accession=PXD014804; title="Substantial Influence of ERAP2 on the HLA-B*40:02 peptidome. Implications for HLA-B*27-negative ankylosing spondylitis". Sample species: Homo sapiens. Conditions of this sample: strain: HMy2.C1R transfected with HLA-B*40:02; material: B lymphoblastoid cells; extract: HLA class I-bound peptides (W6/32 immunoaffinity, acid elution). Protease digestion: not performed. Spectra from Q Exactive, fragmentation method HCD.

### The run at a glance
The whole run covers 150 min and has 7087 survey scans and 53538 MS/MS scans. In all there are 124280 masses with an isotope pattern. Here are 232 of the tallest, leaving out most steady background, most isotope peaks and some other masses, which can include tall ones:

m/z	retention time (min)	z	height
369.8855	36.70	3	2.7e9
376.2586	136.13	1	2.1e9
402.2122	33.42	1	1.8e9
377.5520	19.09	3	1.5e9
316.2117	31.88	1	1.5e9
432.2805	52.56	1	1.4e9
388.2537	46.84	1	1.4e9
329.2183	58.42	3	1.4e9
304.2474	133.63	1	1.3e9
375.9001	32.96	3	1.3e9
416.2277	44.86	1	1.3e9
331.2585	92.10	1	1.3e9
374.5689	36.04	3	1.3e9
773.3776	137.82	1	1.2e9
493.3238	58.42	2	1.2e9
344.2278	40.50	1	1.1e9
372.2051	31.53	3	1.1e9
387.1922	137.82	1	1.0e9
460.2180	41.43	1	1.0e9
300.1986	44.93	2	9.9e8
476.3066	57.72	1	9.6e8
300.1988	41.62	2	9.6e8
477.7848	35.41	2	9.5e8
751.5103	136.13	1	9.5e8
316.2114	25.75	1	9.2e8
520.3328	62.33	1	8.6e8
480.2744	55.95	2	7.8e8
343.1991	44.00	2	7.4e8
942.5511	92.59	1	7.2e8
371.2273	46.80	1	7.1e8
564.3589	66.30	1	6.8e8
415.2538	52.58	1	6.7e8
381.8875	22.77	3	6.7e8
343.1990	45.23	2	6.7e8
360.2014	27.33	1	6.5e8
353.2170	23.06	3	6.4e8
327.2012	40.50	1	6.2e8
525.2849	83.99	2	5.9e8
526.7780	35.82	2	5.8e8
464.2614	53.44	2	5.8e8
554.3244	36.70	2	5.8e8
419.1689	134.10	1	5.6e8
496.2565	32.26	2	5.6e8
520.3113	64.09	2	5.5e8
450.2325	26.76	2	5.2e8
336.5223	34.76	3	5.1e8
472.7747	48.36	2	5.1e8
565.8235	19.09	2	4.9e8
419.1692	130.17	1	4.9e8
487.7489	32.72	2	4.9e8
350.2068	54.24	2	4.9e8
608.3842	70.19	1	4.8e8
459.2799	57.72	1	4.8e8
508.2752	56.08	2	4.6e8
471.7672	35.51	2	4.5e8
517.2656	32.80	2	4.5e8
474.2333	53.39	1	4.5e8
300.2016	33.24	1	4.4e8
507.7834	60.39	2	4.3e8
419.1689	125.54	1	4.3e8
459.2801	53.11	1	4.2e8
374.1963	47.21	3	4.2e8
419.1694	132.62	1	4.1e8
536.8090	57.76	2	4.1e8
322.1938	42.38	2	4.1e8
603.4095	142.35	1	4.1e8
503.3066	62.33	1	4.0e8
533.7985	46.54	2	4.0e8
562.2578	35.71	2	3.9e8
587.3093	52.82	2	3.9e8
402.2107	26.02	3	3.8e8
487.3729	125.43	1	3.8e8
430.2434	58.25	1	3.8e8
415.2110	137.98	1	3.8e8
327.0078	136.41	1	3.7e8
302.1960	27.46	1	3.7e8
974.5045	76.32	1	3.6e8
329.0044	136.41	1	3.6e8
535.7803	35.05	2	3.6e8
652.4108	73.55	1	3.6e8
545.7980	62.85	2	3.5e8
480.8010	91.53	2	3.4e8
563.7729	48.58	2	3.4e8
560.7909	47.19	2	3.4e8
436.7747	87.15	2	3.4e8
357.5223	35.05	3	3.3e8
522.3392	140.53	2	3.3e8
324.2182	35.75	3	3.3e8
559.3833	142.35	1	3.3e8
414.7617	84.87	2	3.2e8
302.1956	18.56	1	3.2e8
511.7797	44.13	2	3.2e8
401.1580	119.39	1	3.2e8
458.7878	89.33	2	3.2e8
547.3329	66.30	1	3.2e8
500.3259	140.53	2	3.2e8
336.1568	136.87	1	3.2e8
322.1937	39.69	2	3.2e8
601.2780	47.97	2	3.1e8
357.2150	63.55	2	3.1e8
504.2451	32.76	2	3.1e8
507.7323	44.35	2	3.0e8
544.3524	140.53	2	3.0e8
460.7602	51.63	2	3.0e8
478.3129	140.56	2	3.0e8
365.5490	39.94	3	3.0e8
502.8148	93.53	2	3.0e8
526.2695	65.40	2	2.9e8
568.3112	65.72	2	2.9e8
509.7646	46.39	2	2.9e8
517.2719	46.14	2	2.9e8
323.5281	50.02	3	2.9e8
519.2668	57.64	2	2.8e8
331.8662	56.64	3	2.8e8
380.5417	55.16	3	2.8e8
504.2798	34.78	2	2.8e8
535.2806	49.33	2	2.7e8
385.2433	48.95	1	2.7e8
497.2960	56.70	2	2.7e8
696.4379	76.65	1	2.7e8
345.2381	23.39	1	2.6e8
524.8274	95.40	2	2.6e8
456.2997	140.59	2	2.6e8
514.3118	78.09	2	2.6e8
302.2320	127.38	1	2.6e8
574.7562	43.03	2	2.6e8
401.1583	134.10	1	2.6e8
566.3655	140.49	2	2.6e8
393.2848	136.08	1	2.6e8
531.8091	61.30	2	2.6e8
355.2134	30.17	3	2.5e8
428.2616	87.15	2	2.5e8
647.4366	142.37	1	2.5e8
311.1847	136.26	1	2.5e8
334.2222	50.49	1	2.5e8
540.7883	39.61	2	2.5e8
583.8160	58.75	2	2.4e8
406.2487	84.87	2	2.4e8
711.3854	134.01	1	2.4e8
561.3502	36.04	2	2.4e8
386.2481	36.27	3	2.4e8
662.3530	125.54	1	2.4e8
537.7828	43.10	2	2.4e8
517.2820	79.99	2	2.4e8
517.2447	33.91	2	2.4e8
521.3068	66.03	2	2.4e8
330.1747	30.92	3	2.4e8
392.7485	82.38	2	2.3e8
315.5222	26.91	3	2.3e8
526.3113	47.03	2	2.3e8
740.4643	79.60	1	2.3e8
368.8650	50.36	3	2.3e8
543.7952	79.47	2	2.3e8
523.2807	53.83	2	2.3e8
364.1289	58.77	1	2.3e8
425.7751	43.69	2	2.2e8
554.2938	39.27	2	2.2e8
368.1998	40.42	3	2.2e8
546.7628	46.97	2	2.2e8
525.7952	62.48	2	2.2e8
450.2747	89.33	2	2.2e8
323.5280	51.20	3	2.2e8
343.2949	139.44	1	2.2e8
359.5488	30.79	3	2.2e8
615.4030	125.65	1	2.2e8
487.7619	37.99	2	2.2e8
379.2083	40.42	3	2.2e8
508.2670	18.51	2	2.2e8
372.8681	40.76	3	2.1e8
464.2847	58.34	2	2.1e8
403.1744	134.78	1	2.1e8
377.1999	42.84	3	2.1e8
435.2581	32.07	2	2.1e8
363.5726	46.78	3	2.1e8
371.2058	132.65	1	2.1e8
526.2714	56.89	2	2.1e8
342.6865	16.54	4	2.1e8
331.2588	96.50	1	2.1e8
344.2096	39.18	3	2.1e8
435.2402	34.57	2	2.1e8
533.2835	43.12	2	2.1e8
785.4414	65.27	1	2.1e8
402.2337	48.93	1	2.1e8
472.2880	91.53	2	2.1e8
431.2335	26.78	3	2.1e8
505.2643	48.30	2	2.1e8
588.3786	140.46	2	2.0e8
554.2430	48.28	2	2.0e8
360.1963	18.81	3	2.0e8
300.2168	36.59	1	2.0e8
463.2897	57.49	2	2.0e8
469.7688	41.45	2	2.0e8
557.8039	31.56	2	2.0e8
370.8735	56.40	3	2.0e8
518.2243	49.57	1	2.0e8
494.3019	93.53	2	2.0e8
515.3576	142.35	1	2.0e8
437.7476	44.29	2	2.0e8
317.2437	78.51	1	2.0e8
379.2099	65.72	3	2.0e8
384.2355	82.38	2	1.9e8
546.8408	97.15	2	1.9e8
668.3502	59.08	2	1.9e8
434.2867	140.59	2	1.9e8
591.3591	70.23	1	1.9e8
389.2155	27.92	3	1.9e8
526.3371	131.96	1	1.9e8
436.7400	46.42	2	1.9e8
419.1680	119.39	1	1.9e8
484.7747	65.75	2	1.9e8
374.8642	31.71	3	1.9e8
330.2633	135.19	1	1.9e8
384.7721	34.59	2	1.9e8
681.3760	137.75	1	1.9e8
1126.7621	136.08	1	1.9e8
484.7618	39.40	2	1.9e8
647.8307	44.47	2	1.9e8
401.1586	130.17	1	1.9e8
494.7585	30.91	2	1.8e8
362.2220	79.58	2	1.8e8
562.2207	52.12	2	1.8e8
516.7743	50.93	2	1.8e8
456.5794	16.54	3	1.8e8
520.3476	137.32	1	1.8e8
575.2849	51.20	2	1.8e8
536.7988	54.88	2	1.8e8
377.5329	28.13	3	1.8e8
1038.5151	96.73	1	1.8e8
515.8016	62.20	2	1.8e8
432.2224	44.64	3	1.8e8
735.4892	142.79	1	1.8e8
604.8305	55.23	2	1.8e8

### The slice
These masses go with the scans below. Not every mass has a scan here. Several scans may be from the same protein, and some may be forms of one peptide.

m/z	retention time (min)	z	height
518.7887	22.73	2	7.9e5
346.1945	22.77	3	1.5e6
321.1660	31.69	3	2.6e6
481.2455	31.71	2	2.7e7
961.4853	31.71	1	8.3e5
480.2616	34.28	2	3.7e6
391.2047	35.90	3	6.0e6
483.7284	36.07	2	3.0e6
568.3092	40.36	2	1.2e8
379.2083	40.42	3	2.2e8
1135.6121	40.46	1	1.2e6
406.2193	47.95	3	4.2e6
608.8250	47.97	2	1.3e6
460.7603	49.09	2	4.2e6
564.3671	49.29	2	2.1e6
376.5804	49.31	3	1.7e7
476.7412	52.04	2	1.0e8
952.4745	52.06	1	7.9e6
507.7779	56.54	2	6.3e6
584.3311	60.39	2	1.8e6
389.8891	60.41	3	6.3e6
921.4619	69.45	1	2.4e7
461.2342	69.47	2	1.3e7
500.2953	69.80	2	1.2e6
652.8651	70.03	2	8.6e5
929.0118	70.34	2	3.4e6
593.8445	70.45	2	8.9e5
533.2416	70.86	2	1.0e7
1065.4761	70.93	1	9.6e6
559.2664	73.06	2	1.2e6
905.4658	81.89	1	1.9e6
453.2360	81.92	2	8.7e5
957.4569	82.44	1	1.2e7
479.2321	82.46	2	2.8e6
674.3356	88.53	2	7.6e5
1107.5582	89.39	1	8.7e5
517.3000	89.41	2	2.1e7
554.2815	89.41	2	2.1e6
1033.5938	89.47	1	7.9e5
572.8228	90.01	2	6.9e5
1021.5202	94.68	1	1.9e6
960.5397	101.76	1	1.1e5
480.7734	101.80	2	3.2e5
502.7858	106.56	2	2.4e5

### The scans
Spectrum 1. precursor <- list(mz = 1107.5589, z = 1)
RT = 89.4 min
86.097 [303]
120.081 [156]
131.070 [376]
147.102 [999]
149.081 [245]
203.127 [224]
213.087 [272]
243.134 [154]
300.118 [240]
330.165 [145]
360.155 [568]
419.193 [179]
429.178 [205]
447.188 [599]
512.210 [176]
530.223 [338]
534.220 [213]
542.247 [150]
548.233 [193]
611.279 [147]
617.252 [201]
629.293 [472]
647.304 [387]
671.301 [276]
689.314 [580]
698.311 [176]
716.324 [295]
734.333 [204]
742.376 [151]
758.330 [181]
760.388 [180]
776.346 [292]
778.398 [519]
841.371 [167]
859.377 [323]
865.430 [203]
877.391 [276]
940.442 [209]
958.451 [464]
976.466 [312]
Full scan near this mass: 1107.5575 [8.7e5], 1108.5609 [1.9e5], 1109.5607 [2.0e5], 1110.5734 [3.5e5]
Candidate: LESPDFSTVL, probability 99%
Peaks accounted for: 86.097: immonium L/I; 120.081: immonium F; 243.134: b(2); 300.118: internal-SPD; 330.165: b(3); 360.155: internal-PDF; 447.188: internal-SPDF; 542.247: b(5); 548.233: internal-PDFST; 647.304: internal-PDFSTV; 671.301: b(6)-H2O; 689.314: b(6); 758.330: b(7)-H2O; 760.388: y(7)-H2O; 776.346: b(7); 778.398: y(7); 859.377: b(8)-H2O; 865.430: y(8); 877.391: b(8); 958.451: b(9)-H2O; 976.466: b(9)

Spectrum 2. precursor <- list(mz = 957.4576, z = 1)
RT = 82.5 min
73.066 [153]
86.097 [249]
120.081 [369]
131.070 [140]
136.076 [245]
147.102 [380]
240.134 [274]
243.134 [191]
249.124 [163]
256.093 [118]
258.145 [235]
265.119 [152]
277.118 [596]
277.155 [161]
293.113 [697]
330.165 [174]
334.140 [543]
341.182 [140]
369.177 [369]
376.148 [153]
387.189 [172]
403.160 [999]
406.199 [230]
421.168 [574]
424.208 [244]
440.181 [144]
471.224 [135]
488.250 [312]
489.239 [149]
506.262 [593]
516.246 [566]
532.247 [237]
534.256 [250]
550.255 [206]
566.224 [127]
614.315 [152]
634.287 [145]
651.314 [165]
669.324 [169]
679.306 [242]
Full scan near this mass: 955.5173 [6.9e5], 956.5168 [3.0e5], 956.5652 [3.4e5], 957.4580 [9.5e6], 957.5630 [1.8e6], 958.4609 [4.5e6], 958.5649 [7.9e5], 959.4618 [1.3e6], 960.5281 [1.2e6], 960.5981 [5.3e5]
Candidate: FEGSIYEI, probability 98%
Peaks accounted for: 86.097: immonium L/I; 120.081: immonium F; 136.076: immonium Y; 240.134: internal-GSI-H2O; 243.134: y(2)-H2O; 249.124: a(2); 258.145: internal-GSI; 265.119: internal-YE-CO; 277.118: b(2); 277.155: internal-IY; 293.113: internal-YE; 334.140: b(3); 387.189: internal-EGSI; 403.160: b(4)-H2O; 406.199: y(3)-H2O; 421.168: b(4); 424.208: y(3); 506.262: a(5); 516.246: b(5)-H2O; 534.256: b(5); 679.306: b(6)-H2O

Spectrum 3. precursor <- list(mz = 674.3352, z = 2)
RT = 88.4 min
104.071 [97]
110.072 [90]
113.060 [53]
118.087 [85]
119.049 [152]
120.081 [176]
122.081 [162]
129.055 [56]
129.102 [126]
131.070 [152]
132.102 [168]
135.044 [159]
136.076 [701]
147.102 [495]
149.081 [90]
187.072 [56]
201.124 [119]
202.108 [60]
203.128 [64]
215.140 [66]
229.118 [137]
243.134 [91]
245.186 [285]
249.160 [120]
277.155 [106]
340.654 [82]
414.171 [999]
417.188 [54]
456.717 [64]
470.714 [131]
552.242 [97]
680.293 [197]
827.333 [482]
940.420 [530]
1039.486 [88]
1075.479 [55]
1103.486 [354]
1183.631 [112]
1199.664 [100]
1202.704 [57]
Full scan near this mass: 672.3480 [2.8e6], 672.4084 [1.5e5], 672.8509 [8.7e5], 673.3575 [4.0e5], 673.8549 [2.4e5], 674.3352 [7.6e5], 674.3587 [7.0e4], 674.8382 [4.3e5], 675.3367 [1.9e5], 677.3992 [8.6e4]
Candidate: HEDVAQM(ox)LYLL, probability 99%
Peaks accounted for: 110.072: immonium H; 132.102: y(1); 136.076: immonium Y; 245.186: y(2); 249.160: internal-LY-CO; 277.155: internal-LY; 340.654: b(6)(2+); 414.171: b(7)(2+); 470.714: b(8)(2+); 552.242: b(5); 827.333: b(7); 940.420: b(8); 1039.486: b(9)-CH4SO; 1103.486: b(9)

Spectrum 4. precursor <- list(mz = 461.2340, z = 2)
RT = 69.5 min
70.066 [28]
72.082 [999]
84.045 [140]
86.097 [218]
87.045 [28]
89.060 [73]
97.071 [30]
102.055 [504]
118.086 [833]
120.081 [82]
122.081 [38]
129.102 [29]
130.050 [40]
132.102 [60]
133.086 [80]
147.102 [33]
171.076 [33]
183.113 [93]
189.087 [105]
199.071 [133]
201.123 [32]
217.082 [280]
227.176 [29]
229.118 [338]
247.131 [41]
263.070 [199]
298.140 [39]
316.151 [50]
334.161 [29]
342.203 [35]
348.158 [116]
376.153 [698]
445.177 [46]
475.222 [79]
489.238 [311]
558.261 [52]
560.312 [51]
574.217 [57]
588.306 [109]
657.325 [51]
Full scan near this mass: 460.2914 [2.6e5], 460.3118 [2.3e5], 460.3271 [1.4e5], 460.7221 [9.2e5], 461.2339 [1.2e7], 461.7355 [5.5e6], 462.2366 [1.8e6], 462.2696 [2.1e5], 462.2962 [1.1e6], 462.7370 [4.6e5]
Candidate: M(ox)DIIVSEV, probability 99%
Peaks accounted for: 72.082: immonium V; 84.045: immonium E-H2O; 86.097: immonium L/I; 102.055: immonium E; 118.086: y(1); 189.087: internal-SE-CO; 199.071: b(2)-CH4SO; 217.082: internal-SE; 227.176: internal-II; 229.118: y(2)-H2O; 247.131: y(2); 263.070: b(2); 316.151: y(3)-H2O; 334.161: y(3); 342.203: internal-DII; 348.158: a(3); 376.153: b(3); 489.238: b(4); 560.312: a(5); 588.306: b(5); 657.325: b(6)-H2O

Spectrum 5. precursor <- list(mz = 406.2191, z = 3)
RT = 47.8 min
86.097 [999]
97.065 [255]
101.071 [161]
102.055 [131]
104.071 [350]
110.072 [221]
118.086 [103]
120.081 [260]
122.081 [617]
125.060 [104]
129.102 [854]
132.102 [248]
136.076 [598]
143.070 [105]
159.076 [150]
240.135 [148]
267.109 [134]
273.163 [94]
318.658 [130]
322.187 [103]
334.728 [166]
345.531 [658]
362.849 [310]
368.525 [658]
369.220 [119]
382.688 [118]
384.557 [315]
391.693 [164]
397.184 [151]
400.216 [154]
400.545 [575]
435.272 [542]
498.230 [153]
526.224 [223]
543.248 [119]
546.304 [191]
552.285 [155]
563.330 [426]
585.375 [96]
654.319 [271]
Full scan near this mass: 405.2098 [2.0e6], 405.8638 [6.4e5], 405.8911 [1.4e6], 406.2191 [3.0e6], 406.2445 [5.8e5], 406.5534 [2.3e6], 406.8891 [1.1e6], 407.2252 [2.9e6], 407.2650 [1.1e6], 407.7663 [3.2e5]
Candidate: (pyro)-QEREKQFRL, probability 99%
Peaks accounted for: 86.097: immonium L/I; 101.071: immonium Q; 102.055: immonium E; 120.081: immonium F; 132.102: y(1); 318.658: b(5)-H2O(2+); 382.688: b(6)-H2O(2+); 391.693: b(6)(2+); 397.184: b(3); 400.216: prec-H2O(3+); 400.545: prec-NH3(3+); 435.272: y(3); 498.230: a(4); 526.224: b(4); 546.304: y(4)-NH3; 563.330: y(4); 654.319: b(5)

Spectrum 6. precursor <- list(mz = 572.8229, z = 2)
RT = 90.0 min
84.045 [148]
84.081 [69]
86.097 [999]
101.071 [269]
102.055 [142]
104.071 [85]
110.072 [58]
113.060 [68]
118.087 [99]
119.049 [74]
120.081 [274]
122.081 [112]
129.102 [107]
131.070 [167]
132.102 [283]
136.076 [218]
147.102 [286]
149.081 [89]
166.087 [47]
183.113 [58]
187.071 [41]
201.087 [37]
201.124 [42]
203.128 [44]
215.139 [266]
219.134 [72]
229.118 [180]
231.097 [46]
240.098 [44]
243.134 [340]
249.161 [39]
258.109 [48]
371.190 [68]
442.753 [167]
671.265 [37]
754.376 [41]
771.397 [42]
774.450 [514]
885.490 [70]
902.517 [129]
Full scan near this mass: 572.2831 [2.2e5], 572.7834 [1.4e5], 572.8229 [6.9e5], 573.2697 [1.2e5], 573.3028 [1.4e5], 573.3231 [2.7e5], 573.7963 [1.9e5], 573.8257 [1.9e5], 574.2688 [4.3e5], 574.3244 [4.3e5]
Candidate: LEQPFRIEL, probability 99%
Peaks accounted for: 84.045: immonium E-H2O; 86.097: immonium L/I; 101.071: immonium Q; 102.055: immonium E; 120.081: immonium F; 132.102: y(1); 215.139: a(2); 240.098: internal-EQ-H2O; 243.134: b(2); 258.109: internal-EQ; 371.190: b(3); 442.753: b(7)(2+); 774.450: y(6); 885.490: y(7)-NH3; 902.517: y(7)

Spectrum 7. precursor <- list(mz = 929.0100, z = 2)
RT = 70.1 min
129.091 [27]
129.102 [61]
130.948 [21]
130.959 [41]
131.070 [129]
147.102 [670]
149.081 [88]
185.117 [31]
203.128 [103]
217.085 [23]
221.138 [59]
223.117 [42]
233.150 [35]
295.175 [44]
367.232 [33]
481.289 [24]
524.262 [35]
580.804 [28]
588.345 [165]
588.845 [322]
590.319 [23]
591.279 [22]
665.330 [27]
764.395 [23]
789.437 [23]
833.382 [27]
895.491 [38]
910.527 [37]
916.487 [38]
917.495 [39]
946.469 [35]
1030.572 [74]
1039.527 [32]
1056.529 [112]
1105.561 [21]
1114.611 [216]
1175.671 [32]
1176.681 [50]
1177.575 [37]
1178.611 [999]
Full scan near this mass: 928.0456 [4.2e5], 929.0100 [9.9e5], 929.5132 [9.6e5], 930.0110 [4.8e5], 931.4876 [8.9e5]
Candidate: no reliable match

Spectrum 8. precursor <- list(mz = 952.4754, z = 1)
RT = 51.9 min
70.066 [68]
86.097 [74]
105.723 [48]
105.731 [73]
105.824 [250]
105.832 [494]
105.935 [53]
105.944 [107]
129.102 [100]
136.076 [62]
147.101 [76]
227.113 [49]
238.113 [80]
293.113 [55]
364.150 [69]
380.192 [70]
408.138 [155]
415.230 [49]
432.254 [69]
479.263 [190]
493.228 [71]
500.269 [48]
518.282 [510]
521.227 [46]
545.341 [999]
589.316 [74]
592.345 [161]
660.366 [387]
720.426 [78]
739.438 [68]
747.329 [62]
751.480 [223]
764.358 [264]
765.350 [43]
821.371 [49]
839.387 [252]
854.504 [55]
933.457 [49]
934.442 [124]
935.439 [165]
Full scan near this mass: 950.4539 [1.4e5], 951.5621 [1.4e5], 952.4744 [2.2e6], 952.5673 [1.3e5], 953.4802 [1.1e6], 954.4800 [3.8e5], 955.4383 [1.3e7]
Candidate: YEDISRGL, probability 99%
Peaks accounted for: 86.097: immonium L/I; 136.076: immonium Y; 293.113: b(2); 408.138: b(3); 415.230: y(4)-NH3; 432.254: y(4); 493.228: a(4); 521.227: b(4); 545.341: y(5); 660.366: y(6); 747.329: b(6)-NH3; 764.358: b(6); 821.371: b(7); 935.439: prec-NH3

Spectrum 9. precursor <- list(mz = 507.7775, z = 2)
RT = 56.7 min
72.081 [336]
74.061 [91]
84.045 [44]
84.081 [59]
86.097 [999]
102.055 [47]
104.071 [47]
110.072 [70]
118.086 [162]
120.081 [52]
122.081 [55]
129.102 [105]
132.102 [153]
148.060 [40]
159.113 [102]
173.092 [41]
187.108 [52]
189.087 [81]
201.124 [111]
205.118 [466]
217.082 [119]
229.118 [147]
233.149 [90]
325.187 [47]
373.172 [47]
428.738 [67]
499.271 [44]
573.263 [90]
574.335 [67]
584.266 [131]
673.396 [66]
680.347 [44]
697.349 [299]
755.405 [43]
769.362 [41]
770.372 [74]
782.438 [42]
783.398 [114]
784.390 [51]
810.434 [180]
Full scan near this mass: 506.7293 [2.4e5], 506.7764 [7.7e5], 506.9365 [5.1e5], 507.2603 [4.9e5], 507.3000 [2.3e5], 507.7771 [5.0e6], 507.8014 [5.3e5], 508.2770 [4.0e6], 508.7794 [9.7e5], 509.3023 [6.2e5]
Candidate: KEDPNLISV, probability 90%
Peaks accounted for: 72.081: immonium V; 84.045: immonium E-H2O; 84.081: immonium K-NH3; 86.097: immonium L/I; 102.055: immonium E; 118.086: y(1); 187.108: y(2)-H2O; 201.124: internal-IS; 205.118: y(2); 325.187: internal-PNL; 373.172: b(3); 584.266: b(5); 697.349: b(6); 782.438: a(7); 810.434: b(7)

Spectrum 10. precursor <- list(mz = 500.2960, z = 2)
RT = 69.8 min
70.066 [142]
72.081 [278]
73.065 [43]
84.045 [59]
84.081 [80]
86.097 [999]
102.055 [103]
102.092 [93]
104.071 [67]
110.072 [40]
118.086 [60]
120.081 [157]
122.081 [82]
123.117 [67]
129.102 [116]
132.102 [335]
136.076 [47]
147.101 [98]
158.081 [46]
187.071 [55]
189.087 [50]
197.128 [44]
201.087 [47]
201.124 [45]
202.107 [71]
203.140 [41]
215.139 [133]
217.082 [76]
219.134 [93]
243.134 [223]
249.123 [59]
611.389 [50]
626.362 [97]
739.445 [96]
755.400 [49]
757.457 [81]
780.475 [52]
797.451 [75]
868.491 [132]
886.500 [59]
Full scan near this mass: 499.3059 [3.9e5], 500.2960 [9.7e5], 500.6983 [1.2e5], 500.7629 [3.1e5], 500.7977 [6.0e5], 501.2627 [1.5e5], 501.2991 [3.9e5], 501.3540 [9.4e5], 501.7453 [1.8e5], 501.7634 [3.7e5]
Candidate: LERPTSLAL, probability 60% / IEQVKAAGAL, probability 5% / LERVAIDAL, probability 5%
The evidence is split between these peptides.
Peaks accounted for, taking the likeliest candidate: 70.066: immonium P; 84.045: immonium E-H2O; 86.097: immonium L/I; 102.055: immonium E; 132.102: y(1); 189.087: internal-TS; 201.124: internal-SL; 203.140: y(2); 215.139: a(2); 243.134: b(2); 739.445: y(7)-H2O; 757.457: y(7); 797.451: b(7); 868.491: b(8); 886.500: y(8)

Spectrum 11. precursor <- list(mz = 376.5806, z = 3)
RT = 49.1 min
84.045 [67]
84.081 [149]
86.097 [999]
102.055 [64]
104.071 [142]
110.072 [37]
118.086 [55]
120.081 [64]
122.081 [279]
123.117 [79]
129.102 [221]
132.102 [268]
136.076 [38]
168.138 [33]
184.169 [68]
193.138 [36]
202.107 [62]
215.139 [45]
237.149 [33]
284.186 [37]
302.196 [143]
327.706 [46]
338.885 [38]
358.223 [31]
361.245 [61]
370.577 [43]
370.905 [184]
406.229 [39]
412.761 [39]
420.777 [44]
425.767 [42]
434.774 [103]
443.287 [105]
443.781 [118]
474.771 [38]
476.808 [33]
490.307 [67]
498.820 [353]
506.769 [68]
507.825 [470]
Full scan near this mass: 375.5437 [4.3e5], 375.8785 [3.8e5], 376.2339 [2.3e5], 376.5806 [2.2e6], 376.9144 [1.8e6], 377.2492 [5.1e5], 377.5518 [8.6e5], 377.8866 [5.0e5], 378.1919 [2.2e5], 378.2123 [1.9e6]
Candidate: REVLRLTKL, probability 99%
Peaks accounted for: 84.045: immonium E-H2O; 84.081: immonium K-NH3; 86.097: immonium L/I; 102.055: immonium E; 132.102: y(1); 215.139: internal-LT; 327.706: b(5)(2+); 361.245: y(3); 370.577: prec-H2O(3+); 370.905: prec-NH3(3+); 425.767: b(7)-H2O(2+); 434.774: b(7)(2+); 490.307: b(8)-NH3(2+); 498.820: b(8)(2+)

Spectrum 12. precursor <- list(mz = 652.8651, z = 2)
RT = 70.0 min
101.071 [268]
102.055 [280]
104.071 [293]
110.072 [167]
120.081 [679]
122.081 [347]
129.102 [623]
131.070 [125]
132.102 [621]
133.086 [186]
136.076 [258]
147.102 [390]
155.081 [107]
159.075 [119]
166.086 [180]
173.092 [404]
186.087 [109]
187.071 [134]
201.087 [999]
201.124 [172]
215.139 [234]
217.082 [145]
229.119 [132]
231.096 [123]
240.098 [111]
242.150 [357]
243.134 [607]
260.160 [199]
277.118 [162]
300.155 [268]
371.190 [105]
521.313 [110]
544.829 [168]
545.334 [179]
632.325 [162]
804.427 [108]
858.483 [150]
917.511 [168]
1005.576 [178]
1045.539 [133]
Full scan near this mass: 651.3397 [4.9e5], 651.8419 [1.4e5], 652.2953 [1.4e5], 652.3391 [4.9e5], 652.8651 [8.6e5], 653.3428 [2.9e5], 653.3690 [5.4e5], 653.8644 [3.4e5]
Candidate: AEVFTKQIQQL, probability 99%
Peaks accounted for: 101.071: immonium Q; 102.055: immonium E; 120.081: immonium F; 132.102: y(1); 173.092: a(2); 201.087: b(2); 201.124: internal-EV-CO; 229.119: internal-EV; 242.150: y(2)-H2O; 243.134: y(2)-NH3; 260.160: y(2); 300.155: b(3); 371.190: y(3)-NH3; 804.427: b(7); 917.511: b(8); 1005.576: y(8)

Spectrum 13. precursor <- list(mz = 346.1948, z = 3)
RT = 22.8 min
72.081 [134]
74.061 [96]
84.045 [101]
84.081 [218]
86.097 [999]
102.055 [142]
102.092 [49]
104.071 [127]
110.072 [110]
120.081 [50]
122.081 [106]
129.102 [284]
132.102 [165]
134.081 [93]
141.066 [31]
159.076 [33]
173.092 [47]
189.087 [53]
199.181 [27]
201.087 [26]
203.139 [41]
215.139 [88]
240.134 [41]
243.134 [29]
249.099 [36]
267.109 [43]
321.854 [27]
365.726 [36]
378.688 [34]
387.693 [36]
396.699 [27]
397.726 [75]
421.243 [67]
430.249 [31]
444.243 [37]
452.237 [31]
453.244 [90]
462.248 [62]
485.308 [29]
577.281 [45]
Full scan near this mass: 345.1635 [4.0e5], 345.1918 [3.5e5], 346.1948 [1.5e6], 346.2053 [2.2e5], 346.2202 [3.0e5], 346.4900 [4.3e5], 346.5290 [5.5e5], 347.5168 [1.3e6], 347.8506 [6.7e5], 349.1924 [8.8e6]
Candidate: LETSKM(ox)KAL, probability 95%
Peaks accounted for: 74.061: immonium T; 84.045: immonium E-H2O; 84.081: immonium K-NH3; 86.097: immonium L/I; 102.055: immonium E; 132.102: y(1); 189.087: internal-TS; 203.139: y(2); 215.139: a(2); 243.134: b(2); 365.726: y(7)-CH4SO(2+); 397.726: y(7)(2+); 430.249: y(8)-CH4SO(2+); 453.244: b(8)(2+); 462.248: y(8)(2+)

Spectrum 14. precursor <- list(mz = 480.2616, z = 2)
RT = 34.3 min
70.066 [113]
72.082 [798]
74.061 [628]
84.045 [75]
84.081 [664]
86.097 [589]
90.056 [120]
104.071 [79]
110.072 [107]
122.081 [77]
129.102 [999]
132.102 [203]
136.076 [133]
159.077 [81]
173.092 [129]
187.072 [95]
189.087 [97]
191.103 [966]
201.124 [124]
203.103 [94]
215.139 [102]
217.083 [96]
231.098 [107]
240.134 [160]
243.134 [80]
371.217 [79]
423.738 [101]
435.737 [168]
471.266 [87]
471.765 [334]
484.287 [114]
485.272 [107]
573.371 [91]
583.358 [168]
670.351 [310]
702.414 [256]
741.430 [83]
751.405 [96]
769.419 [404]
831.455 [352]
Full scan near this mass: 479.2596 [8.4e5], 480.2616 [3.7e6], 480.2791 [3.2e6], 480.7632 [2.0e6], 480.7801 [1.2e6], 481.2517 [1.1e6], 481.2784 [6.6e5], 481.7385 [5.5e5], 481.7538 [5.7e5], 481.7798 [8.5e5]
Candidate: GEKGIGGAVTA, probability 99%
Peaks accounted for: 72.082: immonium V; 74.061: immonium T; 84.045: immonium E-H2O; 84.081: immonium K-NH3; 86.097: immonium L/I; 90.056: y(1); 159.077: a(2); 173.092: y(2)-H2O; 187.072: b(2); 191.103: y(2); 201.124: internal-VT; 435.737: b(10)(2+); 485.272: b(5); 670.351: b(8); 741.430: a(9); 751.405: b(9)-H2O; 769.419: b(9)

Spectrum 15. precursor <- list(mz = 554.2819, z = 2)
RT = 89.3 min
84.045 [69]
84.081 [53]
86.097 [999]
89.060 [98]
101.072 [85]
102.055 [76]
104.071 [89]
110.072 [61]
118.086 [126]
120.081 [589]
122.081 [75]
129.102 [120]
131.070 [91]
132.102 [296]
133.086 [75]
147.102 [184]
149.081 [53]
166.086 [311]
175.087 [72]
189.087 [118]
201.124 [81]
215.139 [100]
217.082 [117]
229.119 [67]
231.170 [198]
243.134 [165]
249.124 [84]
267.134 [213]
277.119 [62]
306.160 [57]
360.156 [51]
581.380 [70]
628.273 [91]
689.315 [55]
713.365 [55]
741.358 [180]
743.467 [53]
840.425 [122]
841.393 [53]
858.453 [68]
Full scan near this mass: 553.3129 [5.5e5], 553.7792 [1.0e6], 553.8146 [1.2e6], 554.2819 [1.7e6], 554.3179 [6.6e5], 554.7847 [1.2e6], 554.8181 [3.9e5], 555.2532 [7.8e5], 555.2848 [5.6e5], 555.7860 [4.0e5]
Candidate: LESPDFSTVL, probability 90%
Peaks accounted for: 84.045: immonium E-H2O; 86.097: immonium L/I; 102.055: immonium E; 120.081: immonium F; 132.102: y(1); 189.087: internal-ST; 201.124: internal-TV; 215.139: a(2); 217.082: internal-ES; 231.170: y(2); 243.134: b(2); 360.156: internal-PDF; 689.315: b(6)

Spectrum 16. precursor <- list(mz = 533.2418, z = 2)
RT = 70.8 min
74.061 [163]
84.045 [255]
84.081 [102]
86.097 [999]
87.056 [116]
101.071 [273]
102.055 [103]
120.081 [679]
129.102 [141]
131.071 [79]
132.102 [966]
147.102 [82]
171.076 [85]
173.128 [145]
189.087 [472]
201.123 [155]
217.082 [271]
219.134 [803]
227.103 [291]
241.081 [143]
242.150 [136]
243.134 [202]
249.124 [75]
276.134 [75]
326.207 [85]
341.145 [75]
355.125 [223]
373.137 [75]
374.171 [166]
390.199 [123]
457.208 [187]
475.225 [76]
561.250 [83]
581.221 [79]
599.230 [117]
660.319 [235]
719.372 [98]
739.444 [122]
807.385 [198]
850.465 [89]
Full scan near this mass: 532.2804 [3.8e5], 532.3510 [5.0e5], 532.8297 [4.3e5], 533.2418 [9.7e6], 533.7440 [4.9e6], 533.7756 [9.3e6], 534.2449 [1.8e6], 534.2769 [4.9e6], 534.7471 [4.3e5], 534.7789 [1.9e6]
Candidate: EENPEFTSL, probability 99%
Peaks accounted for: 74.061: immonium T; 84.045: immonium E-H2O; 86.097: immonium L/I; 87.056: immonium N; 102.055: a(1); 120.081: immonium F; 132.102: y(1); 171.076: internal-TS-H2O; 189.087: internal-TS; 201.123: y(2)-H2O; 219.134: y(2); 227.103: internal-PE; 241.081: b(2)-H2O; 249.124: internal-FT; 341.145: internal-ENP; 355.125: b(3)-H2O; 373.137: b(3); 374.171: internal-PEF; 581.221: b(5)-H2O; 599.230: b(5); 807.385: y(7)

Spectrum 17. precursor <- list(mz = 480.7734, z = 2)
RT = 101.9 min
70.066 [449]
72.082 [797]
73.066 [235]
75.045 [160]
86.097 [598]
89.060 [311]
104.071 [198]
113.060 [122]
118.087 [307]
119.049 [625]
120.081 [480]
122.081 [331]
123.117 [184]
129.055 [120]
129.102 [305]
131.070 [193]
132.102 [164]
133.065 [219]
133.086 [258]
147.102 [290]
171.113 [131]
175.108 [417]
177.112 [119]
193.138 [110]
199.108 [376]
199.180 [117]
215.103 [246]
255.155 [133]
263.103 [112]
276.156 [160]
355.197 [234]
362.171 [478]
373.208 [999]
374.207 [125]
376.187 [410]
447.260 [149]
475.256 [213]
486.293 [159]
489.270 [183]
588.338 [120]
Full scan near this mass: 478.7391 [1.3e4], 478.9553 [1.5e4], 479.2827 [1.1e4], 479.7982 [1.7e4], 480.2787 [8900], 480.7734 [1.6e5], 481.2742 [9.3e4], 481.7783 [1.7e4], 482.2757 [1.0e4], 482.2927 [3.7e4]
Candidate: VDFLLPTGV, probability 99%
Peaks accounted for: 70.066: immonium P; 72.082: immonium V; 86.097: immonium L/I; 118.087: y(1); 120.081: immonium F; 171.113: internal-PT-CO; 175.108: y(2); 199.108: internal-PT; 215.103: b(2); 263.103: internal-DF; 276.156: y(3); 355.197: y(4)-H2O; 362.171: b(3); 373.208: y(4); 376.187: internal-DFL; 447.260: a(4); 475.256: b(4); 486.293: y(5); 489.270: internal-DFLL; 588.338: b(5)

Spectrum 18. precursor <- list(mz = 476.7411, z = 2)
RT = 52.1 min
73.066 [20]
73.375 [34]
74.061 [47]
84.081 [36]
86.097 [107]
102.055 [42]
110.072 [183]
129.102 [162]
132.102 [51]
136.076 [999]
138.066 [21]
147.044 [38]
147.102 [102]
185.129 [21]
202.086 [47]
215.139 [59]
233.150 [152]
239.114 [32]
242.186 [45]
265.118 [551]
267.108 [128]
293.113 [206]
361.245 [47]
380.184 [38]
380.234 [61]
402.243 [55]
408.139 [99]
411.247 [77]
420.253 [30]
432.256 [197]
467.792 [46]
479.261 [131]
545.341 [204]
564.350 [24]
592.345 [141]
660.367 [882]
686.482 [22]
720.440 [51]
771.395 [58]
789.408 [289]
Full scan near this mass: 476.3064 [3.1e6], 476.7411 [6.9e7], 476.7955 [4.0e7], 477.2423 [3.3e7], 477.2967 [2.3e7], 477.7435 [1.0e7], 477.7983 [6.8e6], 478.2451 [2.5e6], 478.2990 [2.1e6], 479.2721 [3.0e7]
Same neutral mass as scan 8, at another charge and at about the same time. Shared peaks include that scan's b(2), b(3), y(4), y(5) and y(6).
Candidate: YEDISRGL, probability 75% / YEDLERK, probability 15% / YEDGSIRI, probability 10%
The evidence is split between these peptides.
Peaks accounted for, taking the likeliest candidate: 86.097: immonium L/I; 102.055: immonium E; 132.102: y(1); 136.076: immonium Y; 265.118: a(2); 293.113: b(2); 408.139: b(3); 432.256: y(4); 545.341: y(5); 660.367: y(6); 771.395: y(7)-H2O; 789.408: y(7)
Probably mixed in: HELVIKTL [z=2] - 233.150: y(2); 267.108: b(2); 361.245: y(3); 479.261: b(4); 592.345: b(5); 686.482: y(6); 720.440: b(6)

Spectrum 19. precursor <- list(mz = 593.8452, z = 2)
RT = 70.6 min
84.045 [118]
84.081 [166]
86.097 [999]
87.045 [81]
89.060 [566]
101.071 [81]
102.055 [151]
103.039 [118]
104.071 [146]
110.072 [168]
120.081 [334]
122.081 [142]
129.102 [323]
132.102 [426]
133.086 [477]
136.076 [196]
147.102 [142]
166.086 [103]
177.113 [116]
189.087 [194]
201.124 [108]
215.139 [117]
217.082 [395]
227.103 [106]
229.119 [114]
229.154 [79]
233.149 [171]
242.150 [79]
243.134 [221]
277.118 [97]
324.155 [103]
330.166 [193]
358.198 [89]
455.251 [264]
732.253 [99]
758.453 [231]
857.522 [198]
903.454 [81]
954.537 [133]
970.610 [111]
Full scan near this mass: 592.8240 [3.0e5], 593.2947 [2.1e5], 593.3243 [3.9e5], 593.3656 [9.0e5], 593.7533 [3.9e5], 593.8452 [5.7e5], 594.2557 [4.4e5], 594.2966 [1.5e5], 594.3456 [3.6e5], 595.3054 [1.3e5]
Candidate: SELVQRIQTL, probability 99%
Peaks accounted for: 84.045: immonium E-H2O; 86.097: immonium L/I; 101.071: immonium Q; 102.055: immonium E; 132.102: y(1); 189.087: a(2); 215.139: y(2)-H2O; 217.082: b(2); 233.149: y(2); 330.166: b(3); 758.453: y(6); 857.522: y(7); 954.537: b(8); 970.610: y(8)

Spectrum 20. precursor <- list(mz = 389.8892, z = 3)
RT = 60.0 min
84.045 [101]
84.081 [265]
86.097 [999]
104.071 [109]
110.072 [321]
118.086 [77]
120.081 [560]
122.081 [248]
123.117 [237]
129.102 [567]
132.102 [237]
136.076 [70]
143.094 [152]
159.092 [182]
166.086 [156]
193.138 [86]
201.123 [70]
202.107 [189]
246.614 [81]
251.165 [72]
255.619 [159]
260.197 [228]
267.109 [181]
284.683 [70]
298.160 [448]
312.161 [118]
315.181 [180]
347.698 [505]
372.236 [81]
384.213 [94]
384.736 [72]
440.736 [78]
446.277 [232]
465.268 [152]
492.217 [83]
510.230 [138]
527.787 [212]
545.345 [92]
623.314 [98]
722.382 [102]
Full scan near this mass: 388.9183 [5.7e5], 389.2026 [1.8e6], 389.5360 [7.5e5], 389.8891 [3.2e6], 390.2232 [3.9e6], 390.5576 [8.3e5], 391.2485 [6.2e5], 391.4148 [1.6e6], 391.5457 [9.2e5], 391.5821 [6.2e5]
Candidate: HEKDLVWKL, probability 99%
Peaks accounted for: 84.045: immonium E-H2O; 84.081: immonium K-NH3; 86.097: immonium L/I; 110.072: immonium H; 132.102: y(1); 159.092: immonium W; 246.614: b(4)-H2O(2+); 255.619: b(4)(2+); 260.197: y(2); 267.109: b(2); 312.161: b(5)(2+); 315.181: internal-WK; 384.213: prec-NH3(3+); 446.277: y(3); 492.217: b(4)-H2O; 510.230: b(4); 545.345: y(4); 623.314: b(5); 722.382: b(6)

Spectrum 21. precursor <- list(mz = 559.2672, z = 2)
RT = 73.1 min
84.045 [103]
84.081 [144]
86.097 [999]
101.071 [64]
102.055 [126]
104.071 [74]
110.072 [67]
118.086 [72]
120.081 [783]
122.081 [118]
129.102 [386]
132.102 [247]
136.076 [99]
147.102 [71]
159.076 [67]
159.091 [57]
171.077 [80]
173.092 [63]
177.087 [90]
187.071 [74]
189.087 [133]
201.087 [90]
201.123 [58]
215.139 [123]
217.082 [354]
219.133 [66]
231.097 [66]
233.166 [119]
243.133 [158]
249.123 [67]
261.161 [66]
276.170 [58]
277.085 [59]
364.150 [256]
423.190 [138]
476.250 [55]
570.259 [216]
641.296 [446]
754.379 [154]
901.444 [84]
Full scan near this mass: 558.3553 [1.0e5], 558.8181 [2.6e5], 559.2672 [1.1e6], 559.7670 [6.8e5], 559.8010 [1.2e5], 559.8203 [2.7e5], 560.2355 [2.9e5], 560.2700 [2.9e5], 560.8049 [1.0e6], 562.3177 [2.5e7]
Candidate: TDFLAFKEM(ox), probability 99%
Peaks accounted for: 84.045: immonium E-H2O; 84.081: immonium K-NH3; 86.097: immonium L/I; 102.055: immonium E; 120.081: immonium F; 189.087: a(2); 217.082: b(2); 231.097: y(2)-CH4SO; 233.166: internal-FL-CO; 261.161: internal-FL; 276.170: internal-FK; 277.085: y(2)-H2O; 364.150: b(3); 423.190: y(3); 476.250: internal-AFKE; 570.259: y(4); 641.296: y(5); 754.379: y(6); 901.444: y(7)

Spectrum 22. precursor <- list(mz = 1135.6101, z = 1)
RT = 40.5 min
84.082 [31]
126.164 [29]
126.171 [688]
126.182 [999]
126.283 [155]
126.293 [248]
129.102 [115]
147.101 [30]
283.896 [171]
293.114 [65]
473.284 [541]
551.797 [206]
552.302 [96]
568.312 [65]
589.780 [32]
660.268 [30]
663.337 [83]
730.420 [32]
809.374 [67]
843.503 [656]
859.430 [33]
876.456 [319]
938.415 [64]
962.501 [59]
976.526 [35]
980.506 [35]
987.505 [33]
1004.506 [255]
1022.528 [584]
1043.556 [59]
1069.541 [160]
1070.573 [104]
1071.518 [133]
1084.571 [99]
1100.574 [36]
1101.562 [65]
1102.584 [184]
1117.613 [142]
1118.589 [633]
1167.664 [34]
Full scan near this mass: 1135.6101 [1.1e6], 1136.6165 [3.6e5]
Candidate: YELKEGRQI, probability 99%
Peaks accounted for: 84.082: immonium K-NH3; 293.114: b(2); 473.284: y(4); 663.337: b(5); 730.420: y(6); 843.503: y(7); 859.430: b(7)-NH3; 876.456: b(7); 976.526: a(8); 1004.506: b(8); 1117.613: prec-H2O; 1118.589: prec-NH3

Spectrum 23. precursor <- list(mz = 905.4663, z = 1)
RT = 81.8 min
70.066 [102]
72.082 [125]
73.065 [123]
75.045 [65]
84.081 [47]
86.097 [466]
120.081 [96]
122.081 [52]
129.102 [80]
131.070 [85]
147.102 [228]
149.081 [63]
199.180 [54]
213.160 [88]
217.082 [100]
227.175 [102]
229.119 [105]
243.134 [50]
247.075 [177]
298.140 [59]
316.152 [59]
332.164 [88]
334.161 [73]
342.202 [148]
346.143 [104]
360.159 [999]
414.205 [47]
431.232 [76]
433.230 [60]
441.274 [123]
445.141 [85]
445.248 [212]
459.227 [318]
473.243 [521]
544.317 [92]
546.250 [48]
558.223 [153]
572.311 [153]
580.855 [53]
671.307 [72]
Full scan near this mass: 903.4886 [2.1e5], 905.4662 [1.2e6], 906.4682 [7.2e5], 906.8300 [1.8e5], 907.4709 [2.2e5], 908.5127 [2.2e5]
Compared with scan 4, this peptide measures about 15.99 Da lighter. Recurring here: scan 4's y(3). Moved by the same mass: that scan's b(2) to 247.075, b(3) to 360.159, b(4) to 473.243, b(5) to 572.311.
Candidate: MDIIVSEV, probability 95%
Peaks accounted for: 72.082: immonium V; 86.097: immonium L/I; 199.180: internal-II-CO; 213.160: internal-IV; 217.082: internal-SE; 227.175: internal-II; 229.119: y(2)-H2O; 247.075: b(2); 316.152: y(3)-H2O; 332.164: a(3); 334.161: y(3); 342.202: internal-DII; 360.159: b(3); 433.230: y(4); 441.274: internal-DIIV; 445.248: a(4); 473.243: b(4); 544.317: a(5); 572.311: b(5)

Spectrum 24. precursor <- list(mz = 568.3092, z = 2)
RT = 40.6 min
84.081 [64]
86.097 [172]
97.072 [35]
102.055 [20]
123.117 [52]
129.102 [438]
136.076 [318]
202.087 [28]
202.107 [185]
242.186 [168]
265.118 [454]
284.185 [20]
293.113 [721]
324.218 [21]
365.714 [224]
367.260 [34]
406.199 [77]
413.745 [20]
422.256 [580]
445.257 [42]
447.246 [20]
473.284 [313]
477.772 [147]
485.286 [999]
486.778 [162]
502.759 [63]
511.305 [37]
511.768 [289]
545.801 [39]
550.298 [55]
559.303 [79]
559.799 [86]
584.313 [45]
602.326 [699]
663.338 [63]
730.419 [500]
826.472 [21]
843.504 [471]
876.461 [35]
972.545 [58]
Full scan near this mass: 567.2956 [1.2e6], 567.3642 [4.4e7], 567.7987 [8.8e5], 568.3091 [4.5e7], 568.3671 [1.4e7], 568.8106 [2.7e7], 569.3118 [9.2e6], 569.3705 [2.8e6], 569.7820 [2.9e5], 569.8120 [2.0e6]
The same neutral mass as scan 22, at another charge and at about the same time. The peaks in common include that scan's b(2), b(5), b(7), y(4), y(6) and y(7).
Candidate: YELKEGRQI, probability 99%
Peaks accounted for: 84.081: immonium K-NH3; 86.097: immonium L/I; 102.055: immonium E; 136.076: immonium Y; 242.186: internal-LK; 265.118: a(2); 293.113: b(2); 365.714: y(6)(2+); 406.199: b(3); 413.745: y(7)-NH3(2+); 422.256: y(7)(2+); 473.284: y(4); 477.772: y(8)-H2O(2+); 486.778: y(8)(2+); 502.759: b(8)(2+); 559.303: prec-H2O(2+); 559.799: prec-NH3(2+); 584.313: y(5)-H2O; 602.326: y(5); 663.338: b(5); 730.419: y(6); 826.472: y(7)-NH3; 843.504: y(7); 876.461: b(7); 972.545: y(8)

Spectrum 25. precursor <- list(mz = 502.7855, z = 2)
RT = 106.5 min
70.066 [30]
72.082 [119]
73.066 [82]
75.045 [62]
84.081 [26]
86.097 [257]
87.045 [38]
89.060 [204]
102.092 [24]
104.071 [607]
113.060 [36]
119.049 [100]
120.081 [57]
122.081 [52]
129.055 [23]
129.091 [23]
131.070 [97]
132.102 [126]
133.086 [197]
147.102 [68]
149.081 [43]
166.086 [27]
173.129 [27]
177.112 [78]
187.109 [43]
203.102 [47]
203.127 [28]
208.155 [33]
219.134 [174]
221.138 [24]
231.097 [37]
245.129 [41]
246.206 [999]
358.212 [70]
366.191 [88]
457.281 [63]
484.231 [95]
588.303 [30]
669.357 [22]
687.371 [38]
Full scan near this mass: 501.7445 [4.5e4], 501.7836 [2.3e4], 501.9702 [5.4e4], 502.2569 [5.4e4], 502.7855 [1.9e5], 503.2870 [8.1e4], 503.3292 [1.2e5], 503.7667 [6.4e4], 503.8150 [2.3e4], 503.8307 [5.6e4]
Candidate: TEPFLVVSL, probability 99%
Peaks accounted for: 70.066: immonium P; 72.082: immonium V; 86.097: immonium L/I; 120.081: immonium F; 132.102: y(1); 203.102: a(2); 219.134: y(2); 231.097: b(2); 358.212: internal-PFL; 457.281: internal-PFLV; 588.303: b(5); 669.357: b(6)-H2O; 687.371: b(6)

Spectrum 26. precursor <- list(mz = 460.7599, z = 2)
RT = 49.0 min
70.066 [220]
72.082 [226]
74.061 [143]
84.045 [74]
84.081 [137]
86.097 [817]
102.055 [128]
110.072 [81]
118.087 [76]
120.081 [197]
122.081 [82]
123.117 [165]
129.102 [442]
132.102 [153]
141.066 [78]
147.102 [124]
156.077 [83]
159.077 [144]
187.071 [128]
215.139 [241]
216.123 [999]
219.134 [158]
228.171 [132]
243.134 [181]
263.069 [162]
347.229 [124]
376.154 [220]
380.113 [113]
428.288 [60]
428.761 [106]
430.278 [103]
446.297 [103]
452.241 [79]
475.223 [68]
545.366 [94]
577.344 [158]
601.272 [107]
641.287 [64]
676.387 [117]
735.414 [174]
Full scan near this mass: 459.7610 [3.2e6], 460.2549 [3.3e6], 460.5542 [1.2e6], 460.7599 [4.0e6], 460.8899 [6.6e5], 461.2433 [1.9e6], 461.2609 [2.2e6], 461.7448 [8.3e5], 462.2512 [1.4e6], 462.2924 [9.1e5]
Candidate: M(ox)DLVVKTV, probability 99%
Peaks accounted for: 72.082: immonium V; 74.061: immonium T; 84.081: immonium K-NH3; 86.097: immonium L/I; 118.087: y(1); 215.139: y(4)-NH3(2+); 219.134: y(2); 263.069: b(2); 347.229: y(3); 376.154: b(3); 428.288: y(4)-H2O; 428.761: prec-CH4SO(2+); 446.297: y(4); 475.223: b(4); 545.366: y(5)

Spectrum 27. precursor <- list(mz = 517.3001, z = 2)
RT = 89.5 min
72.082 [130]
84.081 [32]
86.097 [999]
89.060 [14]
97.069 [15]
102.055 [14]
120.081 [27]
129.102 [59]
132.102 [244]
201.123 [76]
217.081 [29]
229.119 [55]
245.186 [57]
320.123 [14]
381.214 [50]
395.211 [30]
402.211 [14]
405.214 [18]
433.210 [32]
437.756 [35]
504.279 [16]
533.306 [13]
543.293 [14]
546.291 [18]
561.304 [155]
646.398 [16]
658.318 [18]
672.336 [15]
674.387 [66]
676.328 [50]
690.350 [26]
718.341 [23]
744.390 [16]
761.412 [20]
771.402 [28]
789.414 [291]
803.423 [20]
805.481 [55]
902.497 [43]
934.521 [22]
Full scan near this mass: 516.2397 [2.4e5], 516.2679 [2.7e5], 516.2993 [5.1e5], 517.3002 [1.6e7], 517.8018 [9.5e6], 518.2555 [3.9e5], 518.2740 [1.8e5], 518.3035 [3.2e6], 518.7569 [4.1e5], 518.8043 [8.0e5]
Candidate: VEKFGDLIL, probability 99%
Peaks accounted for: 72.082: immonium V; 84.081: immonium K-NH3; 86.097: immonium L/I; 102.055: immonium E; 120.081: immonium F; 132.102: y(1); 201.123: a(2); 229.119: b(2); 245.186: y(2); 320.123: internal-FGD; 395.211: b(7)(2+); 405.214: internal-EKF; 433.210: internal-FGDL; 504.279: b(4); 533.306: a(5); 543.293: b(5)-H2O; 561.304: b(5); 658.318: b(6)-H2O; 676.328: b(6); 771.402: b(7)-H2O; 789.414: b(7); 805.481: y(7); 902.497: b(8); 934.521: y(8)

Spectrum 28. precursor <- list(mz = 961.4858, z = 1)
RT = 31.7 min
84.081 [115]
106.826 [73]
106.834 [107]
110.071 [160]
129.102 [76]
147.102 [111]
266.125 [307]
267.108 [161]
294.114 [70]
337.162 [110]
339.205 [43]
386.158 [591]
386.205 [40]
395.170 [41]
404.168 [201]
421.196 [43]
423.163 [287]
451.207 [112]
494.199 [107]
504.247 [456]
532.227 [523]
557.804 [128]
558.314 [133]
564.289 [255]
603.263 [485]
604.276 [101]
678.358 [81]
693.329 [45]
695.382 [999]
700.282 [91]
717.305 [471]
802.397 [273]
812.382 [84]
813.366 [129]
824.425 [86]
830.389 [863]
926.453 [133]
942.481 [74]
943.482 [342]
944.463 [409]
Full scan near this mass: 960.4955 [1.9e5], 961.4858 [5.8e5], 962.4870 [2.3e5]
Candidate: HEHQANLL, probability 99%
Peaks accounted for: 110.071: immonium H; 266.125: internal-HQ; 267.108: b(2); 337.162: internal-HQA; 404.168: b(3); 451.207: internal-HQAN; 532.227: b(4); 603.263: b(5); 678.358: y(6)-NH3; 695.382: y(6); 700.282: b(6)-NH3; 717.305: b(6); 802.397: a(7); 812.382: b(7)-H2O; 813.366: b(7)-NH3; 824.425: y(7); 830.389: b(7); 944.463: prec-NH3

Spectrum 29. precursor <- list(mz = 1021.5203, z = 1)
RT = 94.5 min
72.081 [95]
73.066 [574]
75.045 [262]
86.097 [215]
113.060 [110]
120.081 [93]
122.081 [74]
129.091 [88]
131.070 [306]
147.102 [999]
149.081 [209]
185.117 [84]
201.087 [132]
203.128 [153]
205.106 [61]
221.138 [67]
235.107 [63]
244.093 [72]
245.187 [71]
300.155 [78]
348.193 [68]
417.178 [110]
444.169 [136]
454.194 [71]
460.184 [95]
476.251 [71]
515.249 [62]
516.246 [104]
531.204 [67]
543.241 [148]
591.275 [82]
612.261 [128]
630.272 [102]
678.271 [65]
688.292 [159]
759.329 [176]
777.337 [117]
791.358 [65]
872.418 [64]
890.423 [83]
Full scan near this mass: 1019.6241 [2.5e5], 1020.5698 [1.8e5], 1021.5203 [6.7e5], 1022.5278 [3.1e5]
Candidate: AEVDGASFLL, probability 99%
Peaks accounted for: 72.081: immonium V; 86.097: immonium L/I; 120.081: immonium F; 201.087: b(2); 244.093: internal-DGA; 245.187: y(2); 300.155: b(3); 348.193: internal-SFL; 454.194: b(5)-H2O; 515.249: a(6); 543.241: b(6); 612.261: b(7)-H2O; 630.272: b(7); 759.329: b(8)-H2O; 777.337: b(8); 872.418: b(9)-H2O; 890.423: b(9)

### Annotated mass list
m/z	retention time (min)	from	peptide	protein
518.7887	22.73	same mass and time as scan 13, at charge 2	LETSKM(ox)KAL	MAGEE1
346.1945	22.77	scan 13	LETSKM(ox)KAL	MAGEE1
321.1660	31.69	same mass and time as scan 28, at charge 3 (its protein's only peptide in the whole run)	HEHQANLL	SFPQ (rests on one peptide)
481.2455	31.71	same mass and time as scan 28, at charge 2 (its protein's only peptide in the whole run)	HEHQANLL	SFPQ (rests on one peptide)
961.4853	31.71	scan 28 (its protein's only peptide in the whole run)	HEHQANLL	SFPQ (rests on one peptide)
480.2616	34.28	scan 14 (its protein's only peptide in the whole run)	GEKGIGGAVTA	NFYB (rests on one peptide)
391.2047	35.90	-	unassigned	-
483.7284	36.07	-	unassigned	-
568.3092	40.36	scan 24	YELKEGRQI	PSMB3
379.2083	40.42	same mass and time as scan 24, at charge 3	YELKEGRQI	PSMB3
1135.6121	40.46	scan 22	YELKEGRQI	PSMB3
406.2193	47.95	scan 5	(pyro)-QEREKQFRL	ARHGEF18
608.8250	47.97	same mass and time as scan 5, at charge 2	(pyro)-QEREKQFRL	ARHGEF18
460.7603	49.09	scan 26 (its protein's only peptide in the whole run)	M(ox)DLVVKTV	IFT27 (rests on one peptide)
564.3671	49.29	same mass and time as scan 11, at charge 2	REVLRLTKL	PRPF8
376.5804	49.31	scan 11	REVLRLTKL	PRPF8
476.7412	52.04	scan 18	YEDISRGL (uncertain)	CD79A, if the peptide is right
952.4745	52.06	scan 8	YEDISRGL	CD79A
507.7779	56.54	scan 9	KEDPNLISV	TASOR
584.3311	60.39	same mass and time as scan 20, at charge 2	HEKDLVWKL	PIK3CD
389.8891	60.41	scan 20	HEKDLVWKL	PIK3CD
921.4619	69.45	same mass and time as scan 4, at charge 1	M(ox)DIIVSEV	POLR2B
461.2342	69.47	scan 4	M(ox)DIIVSEV	POLR2B
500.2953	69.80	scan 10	LERPTSLAL (uncertain)	-
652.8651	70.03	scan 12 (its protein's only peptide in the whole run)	AEVFTKQIQQL	CCDC136 (rests on one peptide)
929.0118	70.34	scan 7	unassigned	-
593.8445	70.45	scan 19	SELVQRIQTL	ARHGEF18
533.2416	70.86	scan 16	EENPEFTSL	THEMIS2
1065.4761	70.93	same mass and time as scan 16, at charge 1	EENPEFTSL	THEMIS2
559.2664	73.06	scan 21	TDFLAFKEM(ox)	ARL2BP
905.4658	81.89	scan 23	MDIIVSEV	POLR2B
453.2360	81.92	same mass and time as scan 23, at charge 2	MDIIVSEV	POLR2B
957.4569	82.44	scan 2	FEGSIYEI	THEMIS2
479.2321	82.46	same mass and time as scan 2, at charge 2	FEGSIYEI	THEMIS2
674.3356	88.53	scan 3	HEDVAQM(ox)LYLL	PIK3CD
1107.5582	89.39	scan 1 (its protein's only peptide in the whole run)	LESPDFSTVL	PEX3 (rests on one peptide)
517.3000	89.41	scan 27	VEKFGDLIL	PRPF8
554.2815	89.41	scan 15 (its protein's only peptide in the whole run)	LESPDFSTVL	PEX3 (rests on one peptide)
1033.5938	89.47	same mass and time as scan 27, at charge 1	VEKFGDLIL	PRPF8
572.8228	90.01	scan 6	LEQPFRIEL	PIK3CD
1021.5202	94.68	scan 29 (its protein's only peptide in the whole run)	AEVDGASFLL	POT1 (rests on one peptide)
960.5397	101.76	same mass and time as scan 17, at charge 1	VDFLLPTGV	PIK3CD
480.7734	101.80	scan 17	VDFLLPTGV	PIK3CD
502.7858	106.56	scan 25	TEPFLVVSL	THEMIS2

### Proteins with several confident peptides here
- Scans 2, 16 and 25: 3 peptides of Protein THEMIS2 (THEMIS2, Q5TEJ8). These scans cover residues 30-37, 360-368 and 482-490 of its 643 residues.
- Scans 3, 6, 17 and 20: 4 peptides of Phosphatidylinositol 4,5-bisphosphate 3-kinase catalytic subunit delta isoform (PIK3CD, O00329). These scans cover residues 22-30, 319-327, 526-534 and 558-568 of its 1044 residues.
- Scans 5 and 19: 2 peptides of Rho guanine nucleotide exchange factor 18 (ARHGEF18, Q6ZSZ5). These scans cover residues 986-995 and 1021-1029 of its 1361 residues.
- Scans 11 and 27: 2 peptides of Pre-mRNA-processing-splicing factor 8 (PRPF8, Q6P2Q9). These scans cover residues 548-556 and 1899-1907 of its 2335 residues.